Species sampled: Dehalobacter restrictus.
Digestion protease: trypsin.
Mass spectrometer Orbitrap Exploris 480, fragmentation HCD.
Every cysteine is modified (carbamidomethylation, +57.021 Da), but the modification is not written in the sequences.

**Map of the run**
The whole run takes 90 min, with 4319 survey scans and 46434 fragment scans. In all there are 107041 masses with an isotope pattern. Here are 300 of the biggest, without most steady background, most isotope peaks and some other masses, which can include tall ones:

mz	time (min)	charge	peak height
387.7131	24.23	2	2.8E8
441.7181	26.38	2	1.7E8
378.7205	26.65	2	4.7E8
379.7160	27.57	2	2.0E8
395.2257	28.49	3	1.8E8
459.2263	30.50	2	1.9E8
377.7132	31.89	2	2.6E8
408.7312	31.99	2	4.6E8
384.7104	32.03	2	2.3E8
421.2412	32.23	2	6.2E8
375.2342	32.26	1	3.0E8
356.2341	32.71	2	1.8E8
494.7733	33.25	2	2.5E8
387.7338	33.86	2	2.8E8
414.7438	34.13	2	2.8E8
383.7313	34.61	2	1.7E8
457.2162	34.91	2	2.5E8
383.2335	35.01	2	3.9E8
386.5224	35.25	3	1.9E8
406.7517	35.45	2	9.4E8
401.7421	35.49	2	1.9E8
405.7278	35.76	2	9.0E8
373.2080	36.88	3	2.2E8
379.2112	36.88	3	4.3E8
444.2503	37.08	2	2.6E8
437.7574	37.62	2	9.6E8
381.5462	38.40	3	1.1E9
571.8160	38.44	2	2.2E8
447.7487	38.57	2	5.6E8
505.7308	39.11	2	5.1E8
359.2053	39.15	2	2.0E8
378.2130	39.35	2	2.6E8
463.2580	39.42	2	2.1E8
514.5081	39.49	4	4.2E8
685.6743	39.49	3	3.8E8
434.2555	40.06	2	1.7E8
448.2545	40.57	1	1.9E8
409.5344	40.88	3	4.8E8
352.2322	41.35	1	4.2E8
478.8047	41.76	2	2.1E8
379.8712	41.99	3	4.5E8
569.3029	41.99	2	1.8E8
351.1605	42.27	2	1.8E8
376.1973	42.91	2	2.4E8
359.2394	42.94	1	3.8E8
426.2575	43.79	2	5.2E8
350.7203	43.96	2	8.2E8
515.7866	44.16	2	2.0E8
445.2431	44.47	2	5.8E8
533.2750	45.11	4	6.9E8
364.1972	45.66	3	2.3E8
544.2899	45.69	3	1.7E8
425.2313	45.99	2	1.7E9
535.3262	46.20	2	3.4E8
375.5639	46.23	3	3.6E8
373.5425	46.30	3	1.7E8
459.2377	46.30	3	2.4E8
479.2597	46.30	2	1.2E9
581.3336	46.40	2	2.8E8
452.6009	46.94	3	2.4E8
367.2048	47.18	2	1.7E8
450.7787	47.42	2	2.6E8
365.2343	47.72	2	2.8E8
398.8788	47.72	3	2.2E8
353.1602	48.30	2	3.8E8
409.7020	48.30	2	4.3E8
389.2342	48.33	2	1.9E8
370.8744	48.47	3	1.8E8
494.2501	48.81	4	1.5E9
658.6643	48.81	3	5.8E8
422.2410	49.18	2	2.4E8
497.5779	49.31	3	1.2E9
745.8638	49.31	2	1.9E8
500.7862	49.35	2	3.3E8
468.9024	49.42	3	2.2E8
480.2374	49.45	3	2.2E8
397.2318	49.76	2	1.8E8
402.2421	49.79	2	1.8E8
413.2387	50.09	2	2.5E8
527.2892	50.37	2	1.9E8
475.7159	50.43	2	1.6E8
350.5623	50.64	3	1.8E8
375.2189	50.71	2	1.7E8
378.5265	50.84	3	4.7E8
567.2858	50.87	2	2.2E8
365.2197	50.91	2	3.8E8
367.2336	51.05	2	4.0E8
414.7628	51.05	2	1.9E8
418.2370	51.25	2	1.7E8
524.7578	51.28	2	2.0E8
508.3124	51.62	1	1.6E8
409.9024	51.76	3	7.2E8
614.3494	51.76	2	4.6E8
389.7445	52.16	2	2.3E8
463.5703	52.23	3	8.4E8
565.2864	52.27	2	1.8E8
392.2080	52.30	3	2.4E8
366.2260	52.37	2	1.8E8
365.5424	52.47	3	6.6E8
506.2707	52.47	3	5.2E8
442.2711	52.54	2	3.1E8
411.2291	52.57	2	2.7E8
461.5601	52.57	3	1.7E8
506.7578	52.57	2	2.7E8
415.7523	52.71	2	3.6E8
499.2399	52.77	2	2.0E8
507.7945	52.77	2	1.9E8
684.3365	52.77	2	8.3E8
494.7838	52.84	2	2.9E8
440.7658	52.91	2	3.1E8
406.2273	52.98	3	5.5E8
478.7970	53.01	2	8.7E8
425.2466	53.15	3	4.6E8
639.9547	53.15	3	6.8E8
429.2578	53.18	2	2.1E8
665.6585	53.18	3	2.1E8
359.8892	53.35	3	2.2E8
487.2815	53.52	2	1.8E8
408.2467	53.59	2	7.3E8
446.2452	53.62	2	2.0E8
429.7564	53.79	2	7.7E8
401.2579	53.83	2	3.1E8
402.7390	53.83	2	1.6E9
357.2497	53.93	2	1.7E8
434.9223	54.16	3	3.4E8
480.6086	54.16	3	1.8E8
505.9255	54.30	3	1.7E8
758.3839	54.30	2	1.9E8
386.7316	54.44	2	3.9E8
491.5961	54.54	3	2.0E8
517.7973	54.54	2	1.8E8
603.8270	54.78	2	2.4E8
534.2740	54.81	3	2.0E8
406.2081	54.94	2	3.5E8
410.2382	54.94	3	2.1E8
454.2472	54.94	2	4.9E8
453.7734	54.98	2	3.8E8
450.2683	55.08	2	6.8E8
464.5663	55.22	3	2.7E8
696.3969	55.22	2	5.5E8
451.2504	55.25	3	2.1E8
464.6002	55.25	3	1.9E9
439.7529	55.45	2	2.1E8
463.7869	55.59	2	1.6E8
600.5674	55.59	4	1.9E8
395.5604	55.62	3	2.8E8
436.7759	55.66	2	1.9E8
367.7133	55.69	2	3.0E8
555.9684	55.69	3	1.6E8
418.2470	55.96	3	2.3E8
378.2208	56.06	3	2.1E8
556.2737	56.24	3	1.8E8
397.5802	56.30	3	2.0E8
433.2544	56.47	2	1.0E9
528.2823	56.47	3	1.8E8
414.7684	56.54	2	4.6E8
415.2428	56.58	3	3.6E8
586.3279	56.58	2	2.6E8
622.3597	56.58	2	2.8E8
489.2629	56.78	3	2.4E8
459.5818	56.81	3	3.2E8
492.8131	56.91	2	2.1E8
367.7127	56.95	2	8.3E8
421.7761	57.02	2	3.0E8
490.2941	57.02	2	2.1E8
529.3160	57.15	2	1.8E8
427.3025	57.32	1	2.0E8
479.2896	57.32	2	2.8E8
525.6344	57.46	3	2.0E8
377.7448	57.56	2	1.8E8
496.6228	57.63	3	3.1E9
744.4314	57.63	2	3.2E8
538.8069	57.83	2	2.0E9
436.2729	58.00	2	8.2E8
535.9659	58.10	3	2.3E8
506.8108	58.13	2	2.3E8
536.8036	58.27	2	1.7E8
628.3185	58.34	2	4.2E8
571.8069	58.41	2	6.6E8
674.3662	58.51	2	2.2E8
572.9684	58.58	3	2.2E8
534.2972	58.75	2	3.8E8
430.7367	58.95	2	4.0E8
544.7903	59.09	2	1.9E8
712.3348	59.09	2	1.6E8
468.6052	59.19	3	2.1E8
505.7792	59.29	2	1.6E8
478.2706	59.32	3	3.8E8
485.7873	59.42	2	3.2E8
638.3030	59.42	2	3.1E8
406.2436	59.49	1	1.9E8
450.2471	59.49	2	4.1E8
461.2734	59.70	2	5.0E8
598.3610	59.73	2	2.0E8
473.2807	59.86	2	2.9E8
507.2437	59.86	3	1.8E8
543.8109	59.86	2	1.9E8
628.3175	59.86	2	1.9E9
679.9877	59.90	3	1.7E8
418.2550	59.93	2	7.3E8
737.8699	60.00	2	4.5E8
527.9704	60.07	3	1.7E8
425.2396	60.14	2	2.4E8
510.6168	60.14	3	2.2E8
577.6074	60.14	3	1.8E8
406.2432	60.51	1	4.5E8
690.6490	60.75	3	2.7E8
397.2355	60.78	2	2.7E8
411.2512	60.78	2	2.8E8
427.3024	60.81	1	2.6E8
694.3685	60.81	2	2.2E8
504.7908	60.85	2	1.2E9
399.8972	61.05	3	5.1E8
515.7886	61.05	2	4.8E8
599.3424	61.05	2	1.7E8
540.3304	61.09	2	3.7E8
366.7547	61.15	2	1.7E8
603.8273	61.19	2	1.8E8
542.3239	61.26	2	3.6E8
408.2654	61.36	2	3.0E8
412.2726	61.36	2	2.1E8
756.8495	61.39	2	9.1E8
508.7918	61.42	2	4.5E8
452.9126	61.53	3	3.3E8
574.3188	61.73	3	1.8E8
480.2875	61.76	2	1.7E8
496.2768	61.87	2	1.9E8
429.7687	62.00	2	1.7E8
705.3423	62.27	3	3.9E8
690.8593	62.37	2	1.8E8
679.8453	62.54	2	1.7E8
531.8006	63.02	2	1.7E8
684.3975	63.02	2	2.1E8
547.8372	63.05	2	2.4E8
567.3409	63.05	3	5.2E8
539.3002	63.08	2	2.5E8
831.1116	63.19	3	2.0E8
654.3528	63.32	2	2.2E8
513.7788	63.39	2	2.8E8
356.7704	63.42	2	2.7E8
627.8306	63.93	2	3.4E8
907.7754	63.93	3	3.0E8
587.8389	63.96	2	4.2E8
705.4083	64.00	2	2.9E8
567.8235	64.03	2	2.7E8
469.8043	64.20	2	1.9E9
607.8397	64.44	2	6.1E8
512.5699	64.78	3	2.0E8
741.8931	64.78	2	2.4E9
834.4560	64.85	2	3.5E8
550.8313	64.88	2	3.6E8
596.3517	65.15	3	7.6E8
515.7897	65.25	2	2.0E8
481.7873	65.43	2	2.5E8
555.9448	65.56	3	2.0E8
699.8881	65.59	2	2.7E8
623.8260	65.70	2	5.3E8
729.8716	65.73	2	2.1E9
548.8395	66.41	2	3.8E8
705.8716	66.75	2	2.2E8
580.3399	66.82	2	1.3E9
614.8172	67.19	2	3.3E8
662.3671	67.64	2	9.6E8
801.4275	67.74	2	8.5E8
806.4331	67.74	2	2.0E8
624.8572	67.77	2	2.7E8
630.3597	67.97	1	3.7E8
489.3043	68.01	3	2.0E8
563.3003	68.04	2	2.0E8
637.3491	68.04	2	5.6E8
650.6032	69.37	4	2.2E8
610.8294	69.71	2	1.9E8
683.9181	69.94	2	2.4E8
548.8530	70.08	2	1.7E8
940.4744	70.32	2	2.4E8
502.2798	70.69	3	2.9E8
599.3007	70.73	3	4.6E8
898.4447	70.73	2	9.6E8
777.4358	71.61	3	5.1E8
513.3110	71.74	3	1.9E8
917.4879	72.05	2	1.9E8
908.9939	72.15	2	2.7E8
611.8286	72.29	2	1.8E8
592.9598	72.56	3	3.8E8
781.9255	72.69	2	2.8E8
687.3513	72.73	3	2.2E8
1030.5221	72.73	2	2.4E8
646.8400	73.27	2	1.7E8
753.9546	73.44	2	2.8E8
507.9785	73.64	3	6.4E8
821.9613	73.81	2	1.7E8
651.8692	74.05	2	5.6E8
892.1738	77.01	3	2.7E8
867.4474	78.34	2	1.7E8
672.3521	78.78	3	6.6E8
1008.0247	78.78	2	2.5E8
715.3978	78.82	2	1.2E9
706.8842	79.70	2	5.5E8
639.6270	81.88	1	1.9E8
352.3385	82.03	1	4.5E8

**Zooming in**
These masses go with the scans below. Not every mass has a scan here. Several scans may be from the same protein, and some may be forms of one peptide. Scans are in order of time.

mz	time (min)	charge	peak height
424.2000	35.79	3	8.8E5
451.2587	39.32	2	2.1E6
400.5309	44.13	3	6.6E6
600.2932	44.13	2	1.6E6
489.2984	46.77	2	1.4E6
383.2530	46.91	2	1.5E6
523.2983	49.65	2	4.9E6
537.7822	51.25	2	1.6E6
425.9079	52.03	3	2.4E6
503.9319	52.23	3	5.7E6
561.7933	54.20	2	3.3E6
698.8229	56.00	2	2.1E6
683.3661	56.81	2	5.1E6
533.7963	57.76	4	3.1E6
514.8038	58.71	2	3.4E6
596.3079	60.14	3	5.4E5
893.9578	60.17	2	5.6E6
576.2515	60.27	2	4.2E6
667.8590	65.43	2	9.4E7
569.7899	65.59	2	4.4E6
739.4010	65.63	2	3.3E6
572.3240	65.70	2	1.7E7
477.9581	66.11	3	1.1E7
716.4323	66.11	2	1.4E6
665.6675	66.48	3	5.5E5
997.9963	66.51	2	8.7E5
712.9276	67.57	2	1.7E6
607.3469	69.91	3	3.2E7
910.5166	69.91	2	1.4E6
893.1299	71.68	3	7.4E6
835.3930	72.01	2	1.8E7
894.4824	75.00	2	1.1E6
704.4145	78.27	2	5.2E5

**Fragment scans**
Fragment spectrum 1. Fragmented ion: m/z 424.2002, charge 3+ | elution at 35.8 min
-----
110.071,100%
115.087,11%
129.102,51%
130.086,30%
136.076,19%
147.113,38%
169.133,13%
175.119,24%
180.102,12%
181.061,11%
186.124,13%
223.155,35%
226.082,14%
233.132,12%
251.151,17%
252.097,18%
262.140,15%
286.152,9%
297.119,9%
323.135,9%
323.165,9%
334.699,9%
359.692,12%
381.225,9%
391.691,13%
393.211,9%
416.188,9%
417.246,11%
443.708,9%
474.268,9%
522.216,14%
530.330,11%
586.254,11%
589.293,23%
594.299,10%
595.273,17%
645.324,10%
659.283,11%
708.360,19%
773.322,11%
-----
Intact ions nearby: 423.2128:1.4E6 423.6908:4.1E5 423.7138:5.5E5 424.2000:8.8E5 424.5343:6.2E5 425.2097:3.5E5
Interpreted peaks:
- Imm-H, 110.071
- y1-H2O, 129.102
- y1-NH3, 130.086
- y1, 147.113
- b2-NH3, 226.082
- y2, 262.140
- a3, 286.152
- b3-NH3, 297.119
- y7^2, 443.708
- b6-H2O, 594.299
- y5, 659.283
- y6, 773.322
Suggested sequence: QNAALNHMEDK, secure

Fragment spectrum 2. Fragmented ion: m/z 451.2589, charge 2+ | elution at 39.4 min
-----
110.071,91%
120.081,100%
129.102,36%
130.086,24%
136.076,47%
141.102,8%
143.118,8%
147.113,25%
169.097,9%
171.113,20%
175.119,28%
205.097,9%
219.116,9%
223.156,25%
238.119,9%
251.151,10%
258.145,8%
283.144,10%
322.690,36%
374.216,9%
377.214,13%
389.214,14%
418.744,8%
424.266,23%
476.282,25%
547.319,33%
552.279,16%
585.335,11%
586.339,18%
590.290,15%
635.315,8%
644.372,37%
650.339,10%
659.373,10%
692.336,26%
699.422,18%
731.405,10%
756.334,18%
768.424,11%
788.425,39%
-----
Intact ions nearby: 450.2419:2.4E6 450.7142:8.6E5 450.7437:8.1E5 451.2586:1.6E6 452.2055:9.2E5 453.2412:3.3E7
Interpreted peaks:
- a2, 143.118
- b2, 171.113
- y1, 175.119
- b3, 258.145
- y6^2, 322.690
- y3, 377.214
- y4, 476.282
- y5, 547.319
- y6, 644.372
- y7, 731.405
- y8, 788.425
Suggested sequence: IGSPAVTTR, secure

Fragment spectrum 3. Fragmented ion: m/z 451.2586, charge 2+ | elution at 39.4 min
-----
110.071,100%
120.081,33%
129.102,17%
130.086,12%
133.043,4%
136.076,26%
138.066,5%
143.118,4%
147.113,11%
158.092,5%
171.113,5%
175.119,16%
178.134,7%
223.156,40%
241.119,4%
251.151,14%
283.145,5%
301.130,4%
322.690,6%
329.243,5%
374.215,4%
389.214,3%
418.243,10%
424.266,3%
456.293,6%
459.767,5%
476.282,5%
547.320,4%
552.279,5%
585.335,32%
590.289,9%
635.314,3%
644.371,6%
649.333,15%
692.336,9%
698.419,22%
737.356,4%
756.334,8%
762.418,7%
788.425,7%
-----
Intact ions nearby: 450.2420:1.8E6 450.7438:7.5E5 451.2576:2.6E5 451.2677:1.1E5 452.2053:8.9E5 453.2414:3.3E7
The same precursor as scan 2 and at about the same time. Shared peaks include scan 2's b2, y1, y4, y5, y6, y6^2 and y8.
Interpreted peaks:
- a2, 143.118
- y1-NH3, 158.092
- b2, 171.113
- y1, 175.119
- y6^2, 322.690
- y4, 476.282
- y5, 547.320
- y6, 644.371
- y8, 788.425
Suggested sequence: IGSPAVTTR, probable

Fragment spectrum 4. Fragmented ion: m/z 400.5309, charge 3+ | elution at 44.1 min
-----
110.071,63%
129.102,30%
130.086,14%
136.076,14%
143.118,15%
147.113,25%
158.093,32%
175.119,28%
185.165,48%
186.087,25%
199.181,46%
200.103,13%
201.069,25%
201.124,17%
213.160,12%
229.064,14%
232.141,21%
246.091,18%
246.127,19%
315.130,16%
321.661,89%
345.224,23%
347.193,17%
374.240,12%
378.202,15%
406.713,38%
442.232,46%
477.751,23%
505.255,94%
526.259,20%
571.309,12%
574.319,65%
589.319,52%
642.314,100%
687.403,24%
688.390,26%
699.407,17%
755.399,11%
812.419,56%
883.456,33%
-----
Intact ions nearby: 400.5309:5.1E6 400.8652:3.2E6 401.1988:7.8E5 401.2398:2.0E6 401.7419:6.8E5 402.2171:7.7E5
Interpreted peaks:
- Imm-H, 110.071
- y1-NH3, 158.093
- y1, 175.119
- int NA, 186.087
- int AAG, 200.103
- b2-NH3, 229.064
- y2, 232.141
- b2, 246.091
- y5^2, 321.661
- y3, 345.224
- y6^2, 378.202
- y7^2, 406.713
- y8^2, 442.232
- y9^2, 477.751
- y4, 505.255
- y10-NH3^2, 526.259
- y5, 642.314
- y6, 755.399
- y7, 812.419
- y8, 883.456
Suggested sequence: MNAAGLHCIGR, secure

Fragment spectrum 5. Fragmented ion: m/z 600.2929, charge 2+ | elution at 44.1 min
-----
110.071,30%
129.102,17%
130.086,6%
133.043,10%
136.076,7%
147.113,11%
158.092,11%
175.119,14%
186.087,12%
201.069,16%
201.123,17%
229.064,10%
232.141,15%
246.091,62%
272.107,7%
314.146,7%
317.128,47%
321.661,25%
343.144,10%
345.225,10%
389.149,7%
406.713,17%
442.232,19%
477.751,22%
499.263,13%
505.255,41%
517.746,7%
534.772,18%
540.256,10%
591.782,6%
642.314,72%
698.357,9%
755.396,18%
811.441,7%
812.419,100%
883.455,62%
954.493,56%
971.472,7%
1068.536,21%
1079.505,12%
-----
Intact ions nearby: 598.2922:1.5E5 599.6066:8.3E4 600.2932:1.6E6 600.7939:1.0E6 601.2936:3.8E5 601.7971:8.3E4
Same neutral mass as scan 4, at another charge and at about the same time. Recurring here: that scan's y5, y5^2, y6, y7, y7^2, y8, y8^2 and y9^2.
Interpreted peaks:
- Imm-H, 110.071
- Imm-C(cam), 133.043
- y1-NH3, 158.092
- y1, 175.119
- int NA, 186.087
- b2-NH3, 229.064
- y2, 232.141
- b2, 246.091
- int NAAG, 314.146
- b3, 317.128
- y5^2, 321.661
- y3, 345.225
- y7^2, 406.713
- y8^2, 442.232
- y9^2, 477.751
- y4, 505.255
- y10^2, 534.772
- b6-H2O, 540.256
- precursor-NH3^2, 591.782
- y5, 642.314
- y6, 755.396
- y7, 812.419
- y8, 883.455
- y9, 954.493
- y10, 1068.536
Suggested sequence: MNAAGLHCIGR, secure

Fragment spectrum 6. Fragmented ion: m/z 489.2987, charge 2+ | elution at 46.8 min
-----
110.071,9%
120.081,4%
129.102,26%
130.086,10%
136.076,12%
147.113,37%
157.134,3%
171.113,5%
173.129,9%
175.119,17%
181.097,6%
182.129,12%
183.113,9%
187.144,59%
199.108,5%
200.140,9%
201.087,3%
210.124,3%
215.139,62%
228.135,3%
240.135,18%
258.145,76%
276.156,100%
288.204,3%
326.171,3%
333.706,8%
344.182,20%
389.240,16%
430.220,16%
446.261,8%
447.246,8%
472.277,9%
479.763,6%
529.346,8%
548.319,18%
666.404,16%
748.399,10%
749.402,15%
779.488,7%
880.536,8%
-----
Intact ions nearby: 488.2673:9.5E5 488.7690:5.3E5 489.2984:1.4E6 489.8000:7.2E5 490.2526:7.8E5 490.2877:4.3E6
Interpreted peaks:
- Imm-H, 110.071
- a2, 171.113
- y1, 175.119
- b2-H2O, 181.097
- b2, 199.108
- y2, 288.204
- y5^2, 333.706
- y4, 529.346
- y5, 666.404
- y6, 779.488
- y7, 880.536
Suggested sequence: PTIHQLIR, probable

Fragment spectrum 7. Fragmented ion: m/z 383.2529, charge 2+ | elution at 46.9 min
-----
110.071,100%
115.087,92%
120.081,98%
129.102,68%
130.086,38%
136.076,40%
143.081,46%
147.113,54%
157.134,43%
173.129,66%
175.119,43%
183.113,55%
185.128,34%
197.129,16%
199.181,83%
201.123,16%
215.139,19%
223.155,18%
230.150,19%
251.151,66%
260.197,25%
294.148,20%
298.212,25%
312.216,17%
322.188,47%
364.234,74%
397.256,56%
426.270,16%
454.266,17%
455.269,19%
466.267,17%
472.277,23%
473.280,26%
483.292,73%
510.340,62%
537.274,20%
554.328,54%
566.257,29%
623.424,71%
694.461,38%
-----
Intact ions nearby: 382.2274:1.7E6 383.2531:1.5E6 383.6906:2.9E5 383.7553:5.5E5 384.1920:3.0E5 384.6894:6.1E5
Interpreted peaks:
- Imm-H, 110.071
- a2, 115.087
- y1-H2O, 129.102
- y1-NH3, 130.086
- b2, 143.081
- y1, 147.113
- y2, 260.197
- int ALL, 298.212
- y5^2, 312.216
- int LLH, 364.234
- y3, 397.256
- y4, 510.340
- y5, 623.424
- y6, 694.461
Suggested sequence: AALLHLK, secure

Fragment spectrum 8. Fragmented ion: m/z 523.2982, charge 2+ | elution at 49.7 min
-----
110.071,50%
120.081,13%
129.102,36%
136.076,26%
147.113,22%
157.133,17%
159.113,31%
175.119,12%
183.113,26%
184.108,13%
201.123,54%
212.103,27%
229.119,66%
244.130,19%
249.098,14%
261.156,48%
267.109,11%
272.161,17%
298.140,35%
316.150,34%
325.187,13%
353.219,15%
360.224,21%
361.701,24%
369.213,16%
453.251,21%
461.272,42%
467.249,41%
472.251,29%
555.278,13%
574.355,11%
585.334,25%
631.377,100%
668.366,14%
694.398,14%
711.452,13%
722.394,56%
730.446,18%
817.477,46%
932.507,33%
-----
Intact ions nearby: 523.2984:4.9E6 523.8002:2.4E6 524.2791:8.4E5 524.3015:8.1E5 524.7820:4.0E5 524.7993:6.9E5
Interpreted peaks:
- y1-H2O, 129.102
- y1, 147.113
- a2, 201.123
- b2, 229.119
- y2-NH3, 244.130
- y2, 261.156
- int GIT, 272.161
- b3-H2O, 298.140
- b3, 316.150
- y3, 360.224
- y4, 461.272
- y5, 574.355
- y6, 631.377
- b7-H2O, 668.366
- y7, 730.446
- y8, 817.477
- y9, 932.507
Suggested sequence: LDSVGITVNK, secure

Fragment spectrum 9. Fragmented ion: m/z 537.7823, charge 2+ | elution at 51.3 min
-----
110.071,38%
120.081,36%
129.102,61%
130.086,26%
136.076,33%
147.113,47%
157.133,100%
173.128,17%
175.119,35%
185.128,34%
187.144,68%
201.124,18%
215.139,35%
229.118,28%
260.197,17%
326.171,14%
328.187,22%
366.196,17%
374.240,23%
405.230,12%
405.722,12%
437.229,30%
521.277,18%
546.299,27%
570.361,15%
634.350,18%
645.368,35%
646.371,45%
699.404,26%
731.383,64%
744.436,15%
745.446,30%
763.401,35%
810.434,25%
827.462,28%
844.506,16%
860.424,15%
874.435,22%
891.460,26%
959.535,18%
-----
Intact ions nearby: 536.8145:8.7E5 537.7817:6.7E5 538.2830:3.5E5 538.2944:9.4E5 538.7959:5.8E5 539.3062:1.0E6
Interpreted peaks:
- Imm-F, 120.081
- y1, 175.119
- a2, 187.144
- b2, 215.139
- b3-H2O, 326.171
- y7^2, 366.196
- y7, 731.383
- y8, 860.424
Suggested sequence: TLEPGGFTPR, uncertain

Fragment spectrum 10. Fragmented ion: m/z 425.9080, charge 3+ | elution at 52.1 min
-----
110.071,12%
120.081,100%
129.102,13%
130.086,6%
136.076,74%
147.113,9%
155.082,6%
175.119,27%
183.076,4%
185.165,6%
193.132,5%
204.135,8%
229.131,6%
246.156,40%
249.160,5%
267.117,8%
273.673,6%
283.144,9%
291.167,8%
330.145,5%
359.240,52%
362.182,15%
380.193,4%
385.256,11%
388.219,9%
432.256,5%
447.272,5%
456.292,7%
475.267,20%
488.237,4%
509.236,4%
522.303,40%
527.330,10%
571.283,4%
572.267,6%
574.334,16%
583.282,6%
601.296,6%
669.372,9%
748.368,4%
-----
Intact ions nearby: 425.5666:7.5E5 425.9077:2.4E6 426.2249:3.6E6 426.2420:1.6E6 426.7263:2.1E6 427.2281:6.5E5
Interpreted peaks: -
Suggested sequence: no confident match

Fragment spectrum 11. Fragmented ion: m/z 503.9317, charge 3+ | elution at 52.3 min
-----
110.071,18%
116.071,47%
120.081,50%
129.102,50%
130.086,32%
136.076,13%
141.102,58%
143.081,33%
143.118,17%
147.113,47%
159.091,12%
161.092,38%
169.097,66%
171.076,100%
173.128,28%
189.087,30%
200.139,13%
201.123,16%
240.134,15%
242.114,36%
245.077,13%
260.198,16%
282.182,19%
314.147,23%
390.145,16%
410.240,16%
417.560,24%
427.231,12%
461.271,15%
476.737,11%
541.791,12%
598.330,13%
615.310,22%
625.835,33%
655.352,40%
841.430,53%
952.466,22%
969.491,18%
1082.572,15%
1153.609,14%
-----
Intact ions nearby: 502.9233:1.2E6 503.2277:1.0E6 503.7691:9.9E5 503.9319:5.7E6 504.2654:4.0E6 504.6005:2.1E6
Interpreted peaks:
- Imm-H, 110.071
- y1-H2O, 129.102
- y1-NH3, 130.086
- int AP-CO, 141.102
- y1, 147.113
- Imm-W, 159.091
- a2, 161.092
- int AP, 169.097
- b2-H2O, 171.076
- int SL-CO, 173.128
- b2, 189.087
- int SL, 201.123
- int APA, 240.134
- b3-H2O, 242.114
- y2, 260.198
- int PAL, 282.182
- int PALQ, 410.240
- y11^3, 417.560
- y4, 461.271
- y8-NH3^2, 476.737
- y9^2, 541.791
- y5, 598.330
- y11^2, 625.835
- y6, 655.352
- y7, 841.430
- y8-NH3, 952.466
- y8, 969.491
- y9, 1082.572
- y10, 1153.609
Suggested sequence: STAPALQWGHNSLK, secure

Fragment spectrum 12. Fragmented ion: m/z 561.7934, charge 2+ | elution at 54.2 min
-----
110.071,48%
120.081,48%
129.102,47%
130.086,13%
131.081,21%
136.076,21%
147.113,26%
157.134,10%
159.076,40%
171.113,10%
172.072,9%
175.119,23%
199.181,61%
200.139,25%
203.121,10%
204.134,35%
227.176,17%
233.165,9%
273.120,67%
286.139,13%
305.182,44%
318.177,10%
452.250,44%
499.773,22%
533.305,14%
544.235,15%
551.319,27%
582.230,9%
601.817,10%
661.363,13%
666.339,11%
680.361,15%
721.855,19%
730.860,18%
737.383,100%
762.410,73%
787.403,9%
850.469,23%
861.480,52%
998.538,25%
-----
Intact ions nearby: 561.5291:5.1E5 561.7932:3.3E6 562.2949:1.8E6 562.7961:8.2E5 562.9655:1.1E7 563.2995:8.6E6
Interpreted peaks:
- Imm-F, 120.081
- y1-H2O, 129.102
- y1-NH3, 130.086
- a2, 131.081
- y1, 147.113
- b2, 159.076
- int LG, 171.113
- int GN, 172.072
- y2, 204.134
- b3, 273.120
- int GEV, 286.139
- y3, 305.182
- y4, 452.250
- y5-H2O, 533.305
- y5, 551.319
- y6, 680.361
- y7, 737.383
- y8, 850.469
Suggested sequence: TGNLGEVFTGK, secure

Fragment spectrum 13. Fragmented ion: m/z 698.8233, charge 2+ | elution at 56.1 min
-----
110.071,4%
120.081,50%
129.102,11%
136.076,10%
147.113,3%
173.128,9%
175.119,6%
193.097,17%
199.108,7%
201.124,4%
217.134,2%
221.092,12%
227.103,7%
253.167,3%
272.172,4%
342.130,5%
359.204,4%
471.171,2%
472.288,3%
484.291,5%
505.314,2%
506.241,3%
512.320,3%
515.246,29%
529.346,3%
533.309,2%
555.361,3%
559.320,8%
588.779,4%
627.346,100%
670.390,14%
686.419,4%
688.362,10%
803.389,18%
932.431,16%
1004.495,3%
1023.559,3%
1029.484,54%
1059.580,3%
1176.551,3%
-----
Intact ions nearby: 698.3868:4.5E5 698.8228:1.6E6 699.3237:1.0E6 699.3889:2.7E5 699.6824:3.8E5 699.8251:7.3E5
Interpreted peaks:
- Imm-F, 120.081
- Imm-Y, 136.076
- int SL-CO, 173.128
- y1, 175.119
- a2, 193.097
- int PE-CO, 199.108
- int SL, 201.124
- b2, 221.092
- int PE, 227.103
- y2, 272.172
- int PED, 342.130
- y3, 359.204
- int PEDE, 471.171
- y4, 472.288
- y9-H2O^2, 506.241
- y9^2, 515.246
- y5, 559.320
- y10^2, 588.779
- y6, 688.362
- y7, 803.389
- y8, 932.431
- y9, 1029.484
- y10, 1176.551
Suggested sequence: GYFPEDESLSPR, secure

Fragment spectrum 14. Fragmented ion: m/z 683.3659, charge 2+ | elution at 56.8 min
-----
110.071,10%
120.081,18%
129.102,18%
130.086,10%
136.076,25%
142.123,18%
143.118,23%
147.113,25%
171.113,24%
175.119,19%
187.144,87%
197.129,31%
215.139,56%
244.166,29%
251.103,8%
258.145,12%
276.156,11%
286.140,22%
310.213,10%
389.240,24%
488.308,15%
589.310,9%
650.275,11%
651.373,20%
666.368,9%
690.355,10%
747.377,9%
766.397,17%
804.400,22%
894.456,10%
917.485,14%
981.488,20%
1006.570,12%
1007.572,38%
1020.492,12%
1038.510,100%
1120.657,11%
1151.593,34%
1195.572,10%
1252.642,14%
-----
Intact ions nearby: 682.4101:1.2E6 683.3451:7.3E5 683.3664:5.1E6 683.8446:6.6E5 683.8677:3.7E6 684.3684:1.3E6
Interpreted peaks:
- y1-H2O, 129.102
- y1-NH3, 130.086
- Imm-Y, 136.076
- y1, 147.113
- a2, 187.144
- b2-H2O, 197.129
- b2, 215.139
- y2-H2O, 258.145
- y2, 276.156
- b3-H2O, 310.213
- y3, 389.240
- y4, 488.308
- y5, 651.373
- y6, 766.397
- y7, 894.456
- y8, 981.488
- y9-H2O, 1020.492
- y9, 1038.510
- y10, 1151.593
- y11, 1252.642
Suggested sequence: ITIGSQDYVLEK, secure
Looks chimeric with: VADYLNTGQWAK [z=2] - b2 171.113, b3 286.140, y5 589.310, y6 690.355, y7 804.400, y8 917.485, y10 1195.572

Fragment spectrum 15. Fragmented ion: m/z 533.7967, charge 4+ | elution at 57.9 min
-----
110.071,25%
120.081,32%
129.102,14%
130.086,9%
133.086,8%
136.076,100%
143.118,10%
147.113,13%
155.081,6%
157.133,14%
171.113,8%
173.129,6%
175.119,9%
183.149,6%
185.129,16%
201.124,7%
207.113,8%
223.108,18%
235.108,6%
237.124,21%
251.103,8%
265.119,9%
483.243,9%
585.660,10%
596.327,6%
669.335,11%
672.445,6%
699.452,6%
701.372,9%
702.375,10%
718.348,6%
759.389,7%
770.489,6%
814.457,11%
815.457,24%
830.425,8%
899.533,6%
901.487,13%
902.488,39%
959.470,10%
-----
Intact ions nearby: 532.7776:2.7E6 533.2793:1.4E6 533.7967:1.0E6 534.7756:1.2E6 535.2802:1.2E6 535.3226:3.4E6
Interpreted peaks:
- Imm-H, 110.071
- Imm-Y, 136.076
- y1, 175.119
- a2, 237.124
- b2, 265.119
- y16^3, 585.660
- y6, 672.445
- b7, 702.375
Suggested sequence: TYIPGIGHNLQEHSVVLVR, outside chance

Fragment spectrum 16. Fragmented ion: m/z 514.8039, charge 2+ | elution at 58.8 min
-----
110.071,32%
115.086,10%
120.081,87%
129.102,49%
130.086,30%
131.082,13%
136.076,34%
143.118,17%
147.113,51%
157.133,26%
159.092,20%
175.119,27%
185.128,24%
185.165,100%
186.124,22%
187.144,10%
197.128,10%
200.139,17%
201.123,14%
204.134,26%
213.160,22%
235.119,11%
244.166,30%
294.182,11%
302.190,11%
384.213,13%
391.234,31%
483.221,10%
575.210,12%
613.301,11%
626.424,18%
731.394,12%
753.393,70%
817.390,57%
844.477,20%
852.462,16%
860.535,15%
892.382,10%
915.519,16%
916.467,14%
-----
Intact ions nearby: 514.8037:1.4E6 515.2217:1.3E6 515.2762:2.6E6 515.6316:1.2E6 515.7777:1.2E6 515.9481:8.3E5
Interpreted peaks:
- y1-H2O, 129.102
- y1-NH3, 130.086
- y1, 147.113
- a2, 157.133
- b2, 185.128
- y6, 731.394
- y7, 844.477
- y8, 915.519
Suggested sequence: IALQEVLDK, probable

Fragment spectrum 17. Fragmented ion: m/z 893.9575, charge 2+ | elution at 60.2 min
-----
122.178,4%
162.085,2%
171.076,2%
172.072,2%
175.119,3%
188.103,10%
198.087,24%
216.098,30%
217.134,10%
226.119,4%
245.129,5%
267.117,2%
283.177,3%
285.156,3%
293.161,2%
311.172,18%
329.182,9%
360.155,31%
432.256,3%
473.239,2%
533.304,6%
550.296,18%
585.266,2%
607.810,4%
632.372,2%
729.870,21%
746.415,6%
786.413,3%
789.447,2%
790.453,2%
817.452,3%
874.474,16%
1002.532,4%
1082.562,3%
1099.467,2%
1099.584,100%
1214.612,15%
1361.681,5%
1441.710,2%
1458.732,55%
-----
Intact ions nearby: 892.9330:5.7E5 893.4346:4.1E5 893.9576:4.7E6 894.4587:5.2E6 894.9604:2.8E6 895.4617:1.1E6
Interpreted peaks:
- y1, 175.119
- a2, 188.103
- b2-H2O, 198.087
- b2, 216.098
- int PF-CO, 217.134
- int PQ, 226.119
- int PF, 245.129
- int ANV, 285.156
- b3-H2O, 311.172
- b3, 329.182
- int PFD, 360.155
- y4, 432.256
- int IPFD, 473.239
- y5, 533.304
- y11^2, 550.296
- int PFDPQ, 585.266
- y12^2, 607.810
- y6, 632.372
- y14^2, 729.870
- y7, 746.415
- y15^2, 786.413
- y8, 817.452
- y9, 874.474
- y10, 1002.532
- y11-NH3, 1082.562
- y11, 1099.584
- y12, 1214.612
- y13, 1361.681
- y14-NH3, 1441.710
- y14, 1458.732
Suggested sequence: NTIPFDPQGANVTSGIR, secure

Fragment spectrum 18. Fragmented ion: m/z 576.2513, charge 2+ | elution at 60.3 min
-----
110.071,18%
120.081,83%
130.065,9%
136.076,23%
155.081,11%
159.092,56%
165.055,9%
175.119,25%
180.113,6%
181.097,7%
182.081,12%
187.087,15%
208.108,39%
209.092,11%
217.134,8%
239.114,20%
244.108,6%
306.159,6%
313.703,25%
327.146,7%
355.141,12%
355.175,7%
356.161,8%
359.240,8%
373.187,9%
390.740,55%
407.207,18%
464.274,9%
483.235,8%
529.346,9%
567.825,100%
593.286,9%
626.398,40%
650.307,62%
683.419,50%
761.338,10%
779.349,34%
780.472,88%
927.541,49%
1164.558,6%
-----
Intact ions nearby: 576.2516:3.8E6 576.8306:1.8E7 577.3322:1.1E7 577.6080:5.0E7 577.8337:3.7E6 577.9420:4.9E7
Interpreted peaks:
- Imm-W, 159.092
- y1, 175.119
- y2, 306.159
- b3-H2O, 355.141
- y3, 407.207
- y4, 593.286
- y5, 650.307
- y6-H2O, 761.338
- y6, 779.349
Suggested sequence: EGWEGWTMR, secure
Looks chimeric with: QPFPGPGLAIR [z=2] - y3 359.240, b3 373.187, y5 529.346, y6 626.398, y7 683.419, y8 780.472, y9 927.541

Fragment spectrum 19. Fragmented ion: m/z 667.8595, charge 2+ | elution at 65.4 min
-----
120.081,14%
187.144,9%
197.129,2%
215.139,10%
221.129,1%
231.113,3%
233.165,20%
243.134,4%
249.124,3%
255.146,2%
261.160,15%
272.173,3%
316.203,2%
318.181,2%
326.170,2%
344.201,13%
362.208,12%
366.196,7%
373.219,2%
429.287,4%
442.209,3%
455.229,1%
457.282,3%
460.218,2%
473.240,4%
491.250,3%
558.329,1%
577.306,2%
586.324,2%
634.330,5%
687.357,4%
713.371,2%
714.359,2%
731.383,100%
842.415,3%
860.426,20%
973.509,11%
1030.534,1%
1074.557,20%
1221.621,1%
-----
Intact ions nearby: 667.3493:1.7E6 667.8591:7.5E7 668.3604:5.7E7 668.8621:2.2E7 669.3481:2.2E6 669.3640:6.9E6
Interpreted peaks:
- Imm-F, 120.081
- int TL-CO, 187.144
- int TL-H2O, 197.129
- int TL, 215.139
- int FT-CO, 221.129
- int FT-H2O, 231.113
- a2, 233.165
- int LE, 243.134
- int FT, 249.124
- y2-NH3, 255.146
- b2, 261.160
- y2, 272.173
- b3-H2O, 344.201
- b3, 362.208
- y7^2, 366.196
- y3, 373.219
- b4-H2O, 457.282
- int PGGFT, 460.218
- int FTLE, 491.250
- y5, 577.306
- b5-H2O, 586.324
- y6, 634.330
- y7-H2O, 713.371
- y7-NH3, 714.359
- y7, 731.383
- y8-H2O, 842.415
- y8, 860.426
- y9, 973.509
- y10, 1074.557
- y11, 1221.621
Suggested sequence: LFTLEPGGFTPR, secure

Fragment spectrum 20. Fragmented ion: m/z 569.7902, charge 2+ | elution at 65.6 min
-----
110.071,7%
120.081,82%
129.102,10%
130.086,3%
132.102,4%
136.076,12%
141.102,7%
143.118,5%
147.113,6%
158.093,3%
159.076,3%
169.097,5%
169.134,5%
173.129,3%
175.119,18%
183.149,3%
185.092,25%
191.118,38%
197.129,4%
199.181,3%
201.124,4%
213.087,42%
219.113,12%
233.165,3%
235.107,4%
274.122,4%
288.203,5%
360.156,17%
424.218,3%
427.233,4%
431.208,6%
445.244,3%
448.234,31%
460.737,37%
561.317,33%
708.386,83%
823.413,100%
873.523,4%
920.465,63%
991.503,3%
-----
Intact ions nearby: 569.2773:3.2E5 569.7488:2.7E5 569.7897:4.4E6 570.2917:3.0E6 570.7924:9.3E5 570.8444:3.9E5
Interpreted peaks:
- Imm-F, 120.081
- int AP-CO, 141.102
- y1-NH3, 158.093
- int AP, 169.097
- y1, 175.119
- int PD-CO, 185.092
- a2, 191.118
- int PD, 213.087
- b2, 219.113
- int IC, 274.122
- y2, 288.203
- int PDF, 360.156
- y3-NH3, 431.208
- y3, 448.234
- y7^2, 460.737
- y4, 561.317
- y5, 708.386
- y6, 823.413
- y7, 920.465
- y8, 991.503
Suggested sequence: FAPDFICLR, secure

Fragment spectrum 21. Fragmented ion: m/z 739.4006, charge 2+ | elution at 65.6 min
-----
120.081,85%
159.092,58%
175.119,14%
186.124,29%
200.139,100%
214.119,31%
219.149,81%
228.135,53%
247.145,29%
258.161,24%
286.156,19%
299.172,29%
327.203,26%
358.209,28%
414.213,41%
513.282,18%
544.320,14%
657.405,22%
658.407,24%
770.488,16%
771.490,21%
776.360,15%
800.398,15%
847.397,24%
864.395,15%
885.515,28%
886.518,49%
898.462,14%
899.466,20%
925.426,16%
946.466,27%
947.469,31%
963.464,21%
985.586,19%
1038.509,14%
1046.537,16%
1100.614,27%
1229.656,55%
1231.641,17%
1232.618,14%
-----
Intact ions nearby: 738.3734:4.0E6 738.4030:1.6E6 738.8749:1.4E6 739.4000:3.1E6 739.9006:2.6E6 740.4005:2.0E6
Interpreted peaks:
- a2, 186.124
- b2, 214.119
- b3, 327.203
- y8, 925.426
- y9, 1038.509
Suggested sequence: NVLLLSAVEDNYK, probable
Looks chimeric with: FVEDVDIIQIGAR [z=2] - y1 175.119, b2 247.145, y5 544.320, y6 657.405, y7 770.488, y8 885.515

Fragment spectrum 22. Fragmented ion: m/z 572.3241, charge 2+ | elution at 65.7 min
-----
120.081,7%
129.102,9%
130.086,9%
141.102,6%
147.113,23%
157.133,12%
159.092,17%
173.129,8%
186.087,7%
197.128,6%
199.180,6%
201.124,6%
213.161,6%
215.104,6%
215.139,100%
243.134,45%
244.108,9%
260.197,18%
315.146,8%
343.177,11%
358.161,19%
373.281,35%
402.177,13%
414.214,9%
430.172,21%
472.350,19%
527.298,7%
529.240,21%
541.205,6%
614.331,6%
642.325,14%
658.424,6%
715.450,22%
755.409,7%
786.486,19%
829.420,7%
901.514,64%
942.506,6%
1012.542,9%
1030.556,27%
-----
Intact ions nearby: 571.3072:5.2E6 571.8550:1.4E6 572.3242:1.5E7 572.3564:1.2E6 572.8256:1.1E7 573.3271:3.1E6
Interpreted peaks:
- y1-H2O, 129.102
- y1-NH3, 130.086
- y1, 147.113
- Imm-W, 159.092
- int VL, 213.161
- a2, 215.139
- b2, 243.134
- int GW, 244.108
- y2, 260.197
- int AGW, 315.146
- int GWV, 343.177
- b3, 358.161
- y3, 373.281
- int AGWV, 414.214
- int DAGW, 430.172
- y4, 472.350
- y5, 658.424
- y6, 715.450
- y7, 786.486
- y8, 901.514
- y9-H2O, 1012.542
- y9, 1030.556
Suggested sequence: LEDAGWVLLK, secure

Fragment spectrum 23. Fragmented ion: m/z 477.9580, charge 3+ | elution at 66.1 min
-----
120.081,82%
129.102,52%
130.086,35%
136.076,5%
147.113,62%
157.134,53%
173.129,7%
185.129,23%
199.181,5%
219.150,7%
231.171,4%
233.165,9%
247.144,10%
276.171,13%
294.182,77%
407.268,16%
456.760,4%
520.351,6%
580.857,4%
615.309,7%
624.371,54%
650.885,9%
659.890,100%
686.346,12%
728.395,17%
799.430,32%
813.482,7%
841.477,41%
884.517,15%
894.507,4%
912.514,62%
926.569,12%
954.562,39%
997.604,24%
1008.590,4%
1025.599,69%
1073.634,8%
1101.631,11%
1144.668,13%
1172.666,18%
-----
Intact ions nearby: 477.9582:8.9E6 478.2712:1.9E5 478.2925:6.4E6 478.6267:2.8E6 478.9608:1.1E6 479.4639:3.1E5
Interpreted peaks:
- Imm-F, 120.081
- y1-H2O, 129.102
- y1-NH3, 130.086
- y1, 147.113
- a2, 157.134
- b2, 185.129
- y2-H2O, 276.171
- y2, 294.182
- y3, 407.268
- b8^2, 456.760
- y4, 520.351
- y9^2, 580.857
- y10^2, 624.371
- y11-H2O^2, 650.885
- y11^2, 659.890
- b7, 799.430
- a8, 884.517
- b8-H2O, 894.507
- b8, 912.514
- a9, 997.604
- b9, 1025.599
Suggested sequence: IASLREELLLFK, secure

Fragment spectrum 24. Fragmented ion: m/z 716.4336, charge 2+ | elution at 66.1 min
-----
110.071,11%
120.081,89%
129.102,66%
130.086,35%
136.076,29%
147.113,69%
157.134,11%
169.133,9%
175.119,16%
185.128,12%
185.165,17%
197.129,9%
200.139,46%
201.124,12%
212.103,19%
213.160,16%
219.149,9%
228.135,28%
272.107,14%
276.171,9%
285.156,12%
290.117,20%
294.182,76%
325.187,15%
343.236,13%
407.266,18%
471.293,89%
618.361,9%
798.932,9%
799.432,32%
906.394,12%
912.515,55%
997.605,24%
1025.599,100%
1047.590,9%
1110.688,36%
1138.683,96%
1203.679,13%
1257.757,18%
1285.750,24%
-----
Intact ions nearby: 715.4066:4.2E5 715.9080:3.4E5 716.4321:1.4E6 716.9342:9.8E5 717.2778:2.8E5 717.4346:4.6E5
Same neutral mass as scan 23, in a different charge state and at about the same time. The peaks in common include that scan's b2, b7, b8, b9, y1, y2 and y3.
Interpreted peaks:
- Imm-F, 120.081
- y1-H2O, 129.102
- y1-NH3, 130.086
- y1, 147.113
- a2, 157.134
- b2, 185.128
- int SL, 201.124
- y2-H2O, 276.171
- y2, 294.182
- y3, 407.266
- b7, 799.432
- b8, 912.515
- a9, 997.605
- b9, 1025.599
- a10, 1110.688
- b10, 1138.683
- a11, 1257.757
- b11, 1285.750
Suggested sequence: IASLREELLLFK, secure

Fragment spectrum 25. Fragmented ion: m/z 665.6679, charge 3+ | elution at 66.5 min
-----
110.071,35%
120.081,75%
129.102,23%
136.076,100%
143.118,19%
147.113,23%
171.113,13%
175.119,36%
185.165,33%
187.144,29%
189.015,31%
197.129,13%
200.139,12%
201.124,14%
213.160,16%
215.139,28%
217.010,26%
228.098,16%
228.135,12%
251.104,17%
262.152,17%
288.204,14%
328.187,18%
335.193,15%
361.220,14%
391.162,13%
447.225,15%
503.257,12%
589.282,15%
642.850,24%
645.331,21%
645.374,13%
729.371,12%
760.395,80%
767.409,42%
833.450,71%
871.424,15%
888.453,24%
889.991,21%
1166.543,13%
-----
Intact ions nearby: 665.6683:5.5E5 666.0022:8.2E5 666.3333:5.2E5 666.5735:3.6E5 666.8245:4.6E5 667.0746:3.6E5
Interpreted peaks:
- Imm-Y, 136.076
- y1, 175.119
- a2, 185.165
- b2, 213.160
- y2, 262.152
- b3, 328.187
- y3, 361.220
- y6, 645.374
- y7, 760.395
- y8-NH3, 871.424
- y8, 888.453
- y10, 1166.543
Suggested sequence: VLDMASLVDYQN(deam)GQVVSR, secure

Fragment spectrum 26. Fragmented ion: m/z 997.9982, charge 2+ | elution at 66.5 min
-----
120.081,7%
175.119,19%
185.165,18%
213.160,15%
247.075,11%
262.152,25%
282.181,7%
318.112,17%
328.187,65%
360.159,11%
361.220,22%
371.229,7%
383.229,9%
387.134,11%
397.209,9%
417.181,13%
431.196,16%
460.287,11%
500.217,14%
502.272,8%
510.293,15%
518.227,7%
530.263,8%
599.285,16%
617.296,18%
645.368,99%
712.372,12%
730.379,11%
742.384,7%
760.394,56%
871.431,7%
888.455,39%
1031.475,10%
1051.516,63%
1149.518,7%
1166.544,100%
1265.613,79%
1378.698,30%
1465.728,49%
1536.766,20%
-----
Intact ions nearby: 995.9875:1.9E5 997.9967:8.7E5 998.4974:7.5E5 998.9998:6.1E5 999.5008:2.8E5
The same neutral mass as scan 25, at another charge and at about the same time. Recurring here: that scan's b3, y1, y2, y3, y6, y7, y8 and y10.
Interpreted peaks:
- y1, 175.119
- a2, 185.165
- b2, 213.160
- int DM, 247.075
- y2, 262.152
- int DMA, 318.112
- b3, 328.187
- int LDM, 360.159
- y3, 361.220
- int ASLV, 371.229
- int LDMA, 431.196
- y4, 460.287
- a5, 502.272
- b5, 530.263
- b6-H2O, 599.285
- b6, 617.296
- y6, 645.368
- b7-H2O, 712.372
- b7, 730.379
- y7-H2O, 742.384
- y7, 760.394
- y8-NH3, 871.431
- y8, 888.455
- y9, 1051.516
- y10-NH3, 1149.518
- y10, 1166.544
- y11, 1265.613
- y12, 1378.698
- y13, 1465.728
- y14, 1536.766
Suggested sequence: VLDMASLVDYQN(deam)GQVVSR, secure

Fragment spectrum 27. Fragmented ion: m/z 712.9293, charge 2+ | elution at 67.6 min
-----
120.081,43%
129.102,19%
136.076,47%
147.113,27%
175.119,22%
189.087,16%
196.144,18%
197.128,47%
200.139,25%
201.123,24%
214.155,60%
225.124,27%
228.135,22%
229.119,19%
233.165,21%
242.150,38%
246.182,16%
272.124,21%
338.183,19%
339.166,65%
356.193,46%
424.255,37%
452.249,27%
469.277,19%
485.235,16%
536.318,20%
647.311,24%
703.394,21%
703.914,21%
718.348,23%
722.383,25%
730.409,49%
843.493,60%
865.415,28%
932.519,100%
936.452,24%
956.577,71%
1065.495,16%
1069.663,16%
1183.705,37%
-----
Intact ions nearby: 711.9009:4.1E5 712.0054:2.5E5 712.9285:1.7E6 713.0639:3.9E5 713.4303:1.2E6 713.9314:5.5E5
Interpreted peaks:
- y1-H2O, 129.102
- y1, 147.113
- int LN-CO, 200.139
- int EV-CO, 201.123
- a2, 214.155
- b2-NH3, 225.124
- int LN, 228.135
- int EV, 229.119
- b2, 242.150
- y2, 246.182
- b3-H2O, 338.183
- b3-NH3, 339.166
- b3, 356.193
- b4-NH3, 452.249
- b4, 469.277
- int NQLE, 485.235
- y6, 730.409
- y7, 843.493
- y8, 956.577
- y9, 1069.663
- y10, 1183.705
Suggested sequence: QLNILINQLEVK, secure

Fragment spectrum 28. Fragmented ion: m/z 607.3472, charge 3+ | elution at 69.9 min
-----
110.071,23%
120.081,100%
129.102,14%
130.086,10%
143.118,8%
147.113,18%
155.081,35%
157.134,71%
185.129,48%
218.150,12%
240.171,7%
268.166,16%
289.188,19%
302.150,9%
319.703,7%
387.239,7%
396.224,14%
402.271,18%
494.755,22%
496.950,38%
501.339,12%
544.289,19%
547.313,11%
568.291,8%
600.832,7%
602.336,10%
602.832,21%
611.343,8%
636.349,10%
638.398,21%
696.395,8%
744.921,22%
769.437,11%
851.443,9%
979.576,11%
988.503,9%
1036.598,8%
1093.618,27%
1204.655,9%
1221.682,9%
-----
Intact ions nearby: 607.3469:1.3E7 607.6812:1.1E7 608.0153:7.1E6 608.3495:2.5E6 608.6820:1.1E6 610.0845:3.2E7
Interpreted peaks:
- Imm-H, 110.071
- Imm-F, 120.081
- y1-H2O, 129.102
- y1-NH3, 130.086
- y1, 147.113
- int PG, 155.081
- a2, 157.134
- b2, 185.129
- y2, 218.150
- int PGI, 268.166
- y3, 289.188
- int FPG, 302.150
- y6^2, 319.703
- int PGIQ, 396.224
- y4, 402.271
- y15^3, 496.950
- y5, 501.339
- y11^2, 547.313
- y12-NH3^2, 602.832
- y12^2, 611.343
- y6, 638.398
- y14^2, 696.395
- y15^2, 744.921
- y7, 769.437
- y9, 979.576
- y10, 1036.598
- y11, 1093.618
- y12-NH3, 1204.655
- y12, 1221.682
Suggested sequence: AIFPGIQGGPLMHVIAAK, secure

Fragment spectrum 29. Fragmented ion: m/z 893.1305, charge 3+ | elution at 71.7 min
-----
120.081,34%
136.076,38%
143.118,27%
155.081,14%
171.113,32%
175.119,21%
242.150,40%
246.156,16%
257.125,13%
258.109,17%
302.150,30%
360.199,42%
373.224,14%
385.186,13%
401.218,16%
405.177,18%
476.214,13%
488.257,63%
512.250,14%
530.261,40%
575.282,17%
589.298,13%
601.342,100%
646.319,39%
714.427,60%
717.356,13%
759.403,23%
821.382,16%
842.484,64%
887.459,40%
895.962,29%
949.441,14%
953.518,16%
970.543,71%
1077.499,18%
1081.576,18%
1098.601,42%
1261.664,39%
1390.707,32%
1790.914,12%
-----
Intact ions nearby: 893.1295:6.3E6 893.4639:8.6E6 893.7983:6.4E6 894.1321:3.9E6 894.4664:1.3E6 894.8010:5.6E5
Interpreted peaks:
- Imm-F, 120.081
- Imm-Y, 136.076
- a2, 143.118
- int PG, 155.081
- b2, 171.113
- y1, 175.119
- b3, 242.150
- y2, 246.156
- int QQ, 257.125
- int GEA, 258.109
- int PGF, 302.150
- y3, 360.199
- int QQQ, 385.186
- int PGFV, 401.218
- int AFGE, 405.177
- y4, 488.257
- int PGFVE, 530.261
- b6, 575.282
- y5, 601.342
- b7, 646.319
- y6, 714.427
- b8, 759.403
- y7, 842.484
- b9, 887.459
- y15^2, 895.962
- y8-NH3, 953.518
- y8, 970.543
- y9-NH3, 1081.576
- y9, 1098.601
- y10, 1261.664
- y11, 1390.707
- y15, 1790.914
Suggested sequence: AVAFGEALQPGFVEYQQQILQNAR, secure

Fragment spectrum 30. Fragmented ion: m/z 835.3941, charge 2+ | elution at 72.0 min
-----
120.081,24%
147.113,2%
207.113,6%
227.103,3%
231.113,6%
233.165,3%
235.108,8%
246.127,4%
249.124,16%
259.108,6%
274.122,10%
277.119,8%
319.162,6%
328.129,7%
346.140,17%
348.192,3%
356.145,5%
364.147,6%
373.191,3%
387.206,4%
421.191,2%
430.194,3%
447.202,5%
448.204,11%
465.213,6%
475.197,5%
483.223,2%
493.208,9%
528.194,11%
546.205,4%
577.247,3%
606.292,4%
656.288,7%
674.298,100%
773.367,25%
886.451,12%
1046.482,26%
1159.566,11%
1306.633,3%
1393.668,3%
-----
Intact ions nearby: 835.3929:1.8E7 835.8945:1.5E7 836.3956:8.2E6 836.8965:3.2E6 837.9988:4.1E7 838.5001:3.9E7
Interpreted peaks:
- Imm-F, 120.081
- y1, 147.113
- int FS-CO, 207.113
- int PE, 227.103
- int FS, 235.108
- int LC-CO, 246.127
- a2, 249.124
- b2-H2O, 259.108
- int LC, 274.122
- b2, 277.119
- y3, 319.162
- b3-H2O, 346.140
- int SFL, 348.192
- int PEE, 356.145
- b3, 364.147
- int CIV, 373.191
- int LCI, 387.206
- int FLC, 421.191
- y4-H2O, 430.194
- y4, 448.204
- b4-H2O, 493.208
- int PEEGD, 528.194
- y5, 577.247
- b5-H2O, 606.292
- y6-H2O, 656.288
- y6, 674.298
- y7, 773.367
- y8, 886.451
- y9, 1046.482
- y10, 1159.566
- y11, 1306.633
- y12, 1393.668
Suggested sequence: EFSFLCIVPEEGDK, secure

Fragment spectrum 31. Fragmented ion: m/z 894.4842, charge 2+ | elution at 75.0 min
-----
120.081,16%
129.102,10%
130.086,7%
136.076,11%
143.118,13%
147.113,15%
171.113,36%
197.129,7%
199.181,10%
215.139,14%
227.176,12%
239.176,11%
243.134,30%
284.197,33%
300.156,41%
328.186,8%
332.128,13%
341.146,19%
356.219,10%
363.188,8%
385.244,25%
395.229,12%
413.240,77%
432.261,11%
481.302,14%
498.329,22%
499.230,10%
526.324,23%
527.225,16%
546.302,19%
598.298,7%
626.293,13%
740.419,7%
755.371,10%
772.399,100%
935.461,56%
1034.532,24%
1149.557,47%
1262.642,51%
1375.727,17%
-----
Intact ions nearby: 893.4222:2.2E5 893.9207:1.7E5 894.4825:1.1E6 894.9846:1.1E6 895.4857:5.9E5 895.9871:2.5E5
Interpreted peaks:
- y1-H2O, 129.102
- y1-NH3, 130.086
- Imm-Y, 136.076
- a2, 143.118
- y1, 147.113
- b2, 171.113
- int IL-CO, 199.181
- int LE-CO, 215.139
- int IL, 227.176
- int LE, 243.134
- b3, 284.197
- int GLE, 300.156
- int LDV, 328.186
- int PEN, 341.146
- int LEI, 356.219
- a4, 385.244
- b4-H2O, 395.229
- b4, 413.240
- y3, 432.261
- a5, 498.329
- b5, 526.324
- int PENW, 527.225
- y4, 546.302
- int PENWV, 626.293
- y6-NH3, 755.371
- y6, 772.399
- y7, 935.461
- y8, 1034.532
- y9, 1149.557
- y10, 1262.642
- y11, 1375.727
Suggested sequence: IGLEILDVYPENWVK, secure

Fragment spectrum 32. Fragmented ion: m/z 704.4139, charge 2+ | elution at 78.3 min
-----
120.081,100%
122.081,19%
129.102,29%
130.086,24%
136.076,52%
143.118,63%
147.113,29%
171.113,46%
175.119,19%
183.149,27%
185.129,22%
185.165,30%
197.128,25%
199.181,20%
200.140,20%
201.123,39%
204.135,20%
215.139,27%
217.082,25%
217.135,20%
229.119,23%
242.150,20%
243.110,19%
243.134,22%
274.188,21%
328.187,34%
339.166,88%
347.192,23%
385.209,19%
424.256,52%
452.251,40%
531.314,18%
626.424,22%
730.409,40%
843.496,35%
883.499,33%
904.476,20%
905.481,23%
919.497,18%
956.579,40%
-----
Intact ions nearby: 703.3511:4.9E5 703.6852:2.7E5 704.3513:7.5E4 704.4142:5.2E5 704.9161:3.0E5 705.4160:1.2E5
Relative to scan 27, this peptide measures about 17.03 Da lighter. Shared peaks include that scan's y1, y6, y7 and y8. Moved by the same mass: scan 27's b3 to 339.166, b4 to 452.251.
Interpreted peaks:
- y1-H2O, 129.102
- y1-NH3, 130.086
- y1, 147.113
- a2, 197.128
- b3, 339.166
- a4, 424.256
- b4, 452.251
- y6, 730.409
- y7, 843.496
- y8, 956.579
Suggested sequence: (pyro)-QLNILINQLEVK, probable

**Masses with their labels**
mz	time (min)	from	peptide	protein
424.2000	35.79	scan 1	QNAALNHMEDK	prmA
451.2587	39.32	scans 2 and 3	IGSPAVTTR	glyA
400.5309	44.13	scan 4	MNAAGLHCIGR	prmA
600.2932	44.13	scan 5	MNAAGLHCIGR	prmA
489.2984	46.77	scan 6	PTIHQLIR	rpsL
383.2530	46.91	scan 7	AALLHLK	sigF
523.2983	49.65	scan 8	LDSVGITVNK	glyA
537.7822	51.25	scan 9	TLEPGGFTPR (uncertain)	Cupin domain-containing protein (A0A857DIR6), if the peptide is right
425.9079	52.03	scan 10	no label	-
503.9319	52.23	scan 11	STAPALQWGHNSLK	rpsL
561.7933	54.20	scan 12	TGNLGEVFTGK	prmA
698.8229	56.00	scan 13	GYFPEDESLSPR	prmA
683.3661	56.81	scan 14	ITIGSQDYVLEK	Cupin domain-containing protein (A0A857DIN8)
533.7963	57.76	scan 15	TYIPGIGHNLQEHSVVLVR (only a guess)	rpsL, if the peptide is right
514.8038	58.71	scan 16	IALQEVLDK	sigF
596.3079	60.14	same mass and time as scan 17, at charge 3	NTIPFDPQGANVTSGIR	glyA
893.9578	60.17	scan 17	NTIPFDPQGANVTSGIR	glyA
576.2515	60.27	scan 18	EGWEGWTMR	Cupin domain-containing protein (A0A857DIR6)
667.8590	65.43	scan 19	LFTLEPGGFTPR	Cupin domain-containing protein (A0A857DIR6)
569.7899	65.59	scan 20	FAPDFICLR	Acetyl-CoA decarbonylase/synthase complex subunit delta (A0A857DGD6)
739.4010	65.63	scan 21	NVLLLSAVEDNYK	Acetyl-CoA decarbonylase/synthase complex subunit delta (A0A857DGD6)
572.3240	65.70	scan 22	LEDAGWVLLK	prmA
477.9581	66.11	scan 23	IASLREELLLFK	prmA
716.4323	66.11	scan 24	IASLREELLLFK	prmA
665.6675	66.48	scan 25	VLDMASLVDYQN(deam)GQVVSR	Cupin domain-containing protein (A0A857DIN8)
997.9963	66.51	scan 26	VLDMASLVDYQN(deam)GQVVSR	Cupin domain-containing protein (A0A857DIN8)
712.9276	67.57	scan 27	QLNILINQLEVK	Acetyl-CoA decarbonylase/synthase complex subunit delta (A0A857DGD6)
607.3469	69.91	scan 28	AIFPGIQGGPLMHVIAAK	glyA
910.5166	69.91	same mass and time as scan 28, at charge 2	AIFPGIQGGPLMHVIAAK	glyA
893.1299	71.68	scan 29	AVAFGEALQPGFVEYQQQILQNAR	glyA
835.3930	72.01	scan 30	EFSFLCIVPEEGDK	Cupin domain-containing protein (A0A857DIR6)
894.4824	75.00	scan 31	IGLEILDVYPENWVK	Acetyl-CoA decarbonylase/synthase complex subunit delta (A0A857DGD6)
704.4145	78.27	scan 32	(pyro)-QLNILINQLEVK	Acetyl-CoA decarbonylase/synthase complex subunit delta (A0A857DGD6)

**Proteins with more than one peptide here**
- Scans 1, 4, 5, 12, 13, 22, 23 and 24: 6 peptides of Ribosomal protein L11 methyltransferase (prmA, A0A857DGT3). These scans cover residues 65-88, 212-222, 227-237 and 284-304 of its 308 residues.
- Scans 2, 3, 8, 17, 28 and 29: 5 peptides of Serine hydroxymethyltransferase (glyA, A0A857DN11). These scans cover residues 253-294 and 335-370 of its 415 residues.
- Scans 6 and 11: 2 peptides of Small ribosomal subunit protein uS12 (rpsL, A0A857DGH4). These scans cover residues 2-9 and 19-32 of its 139 residues. Scan 15 may belong here too.
- Scans 7 and 16: 2 peptides of RNA polymerase sigma factor (sigF, A0A857DGH7). These scans cover residues 198-206 and 245-251 of its 260 residues.
- Scans 14, 25 and 26: 2 peptides of Cupin domain-containing protein (GQ588_05095, A0A857DIN8). These scans cover residues 14-31 and 72-83 of its 115 residues.
- Scans 18, 19 and 30: 3 peptides of Cupin domain-containing protein (GQ588_05260, A0A857DIR6). These scans cover residues 32-52 and 102-115 of its 115 residues. Scan 9 may belong here too.
- Scans 20, 21, 27, 31 and 32: 4 peptides of Acetyl-CoA decarbonylase/synthase complex subunit delta (GQ588_00925, A0A857DGD6). These scans cover residues 49-63, 87-95, 152-164 and 191-202 of its 314 residues.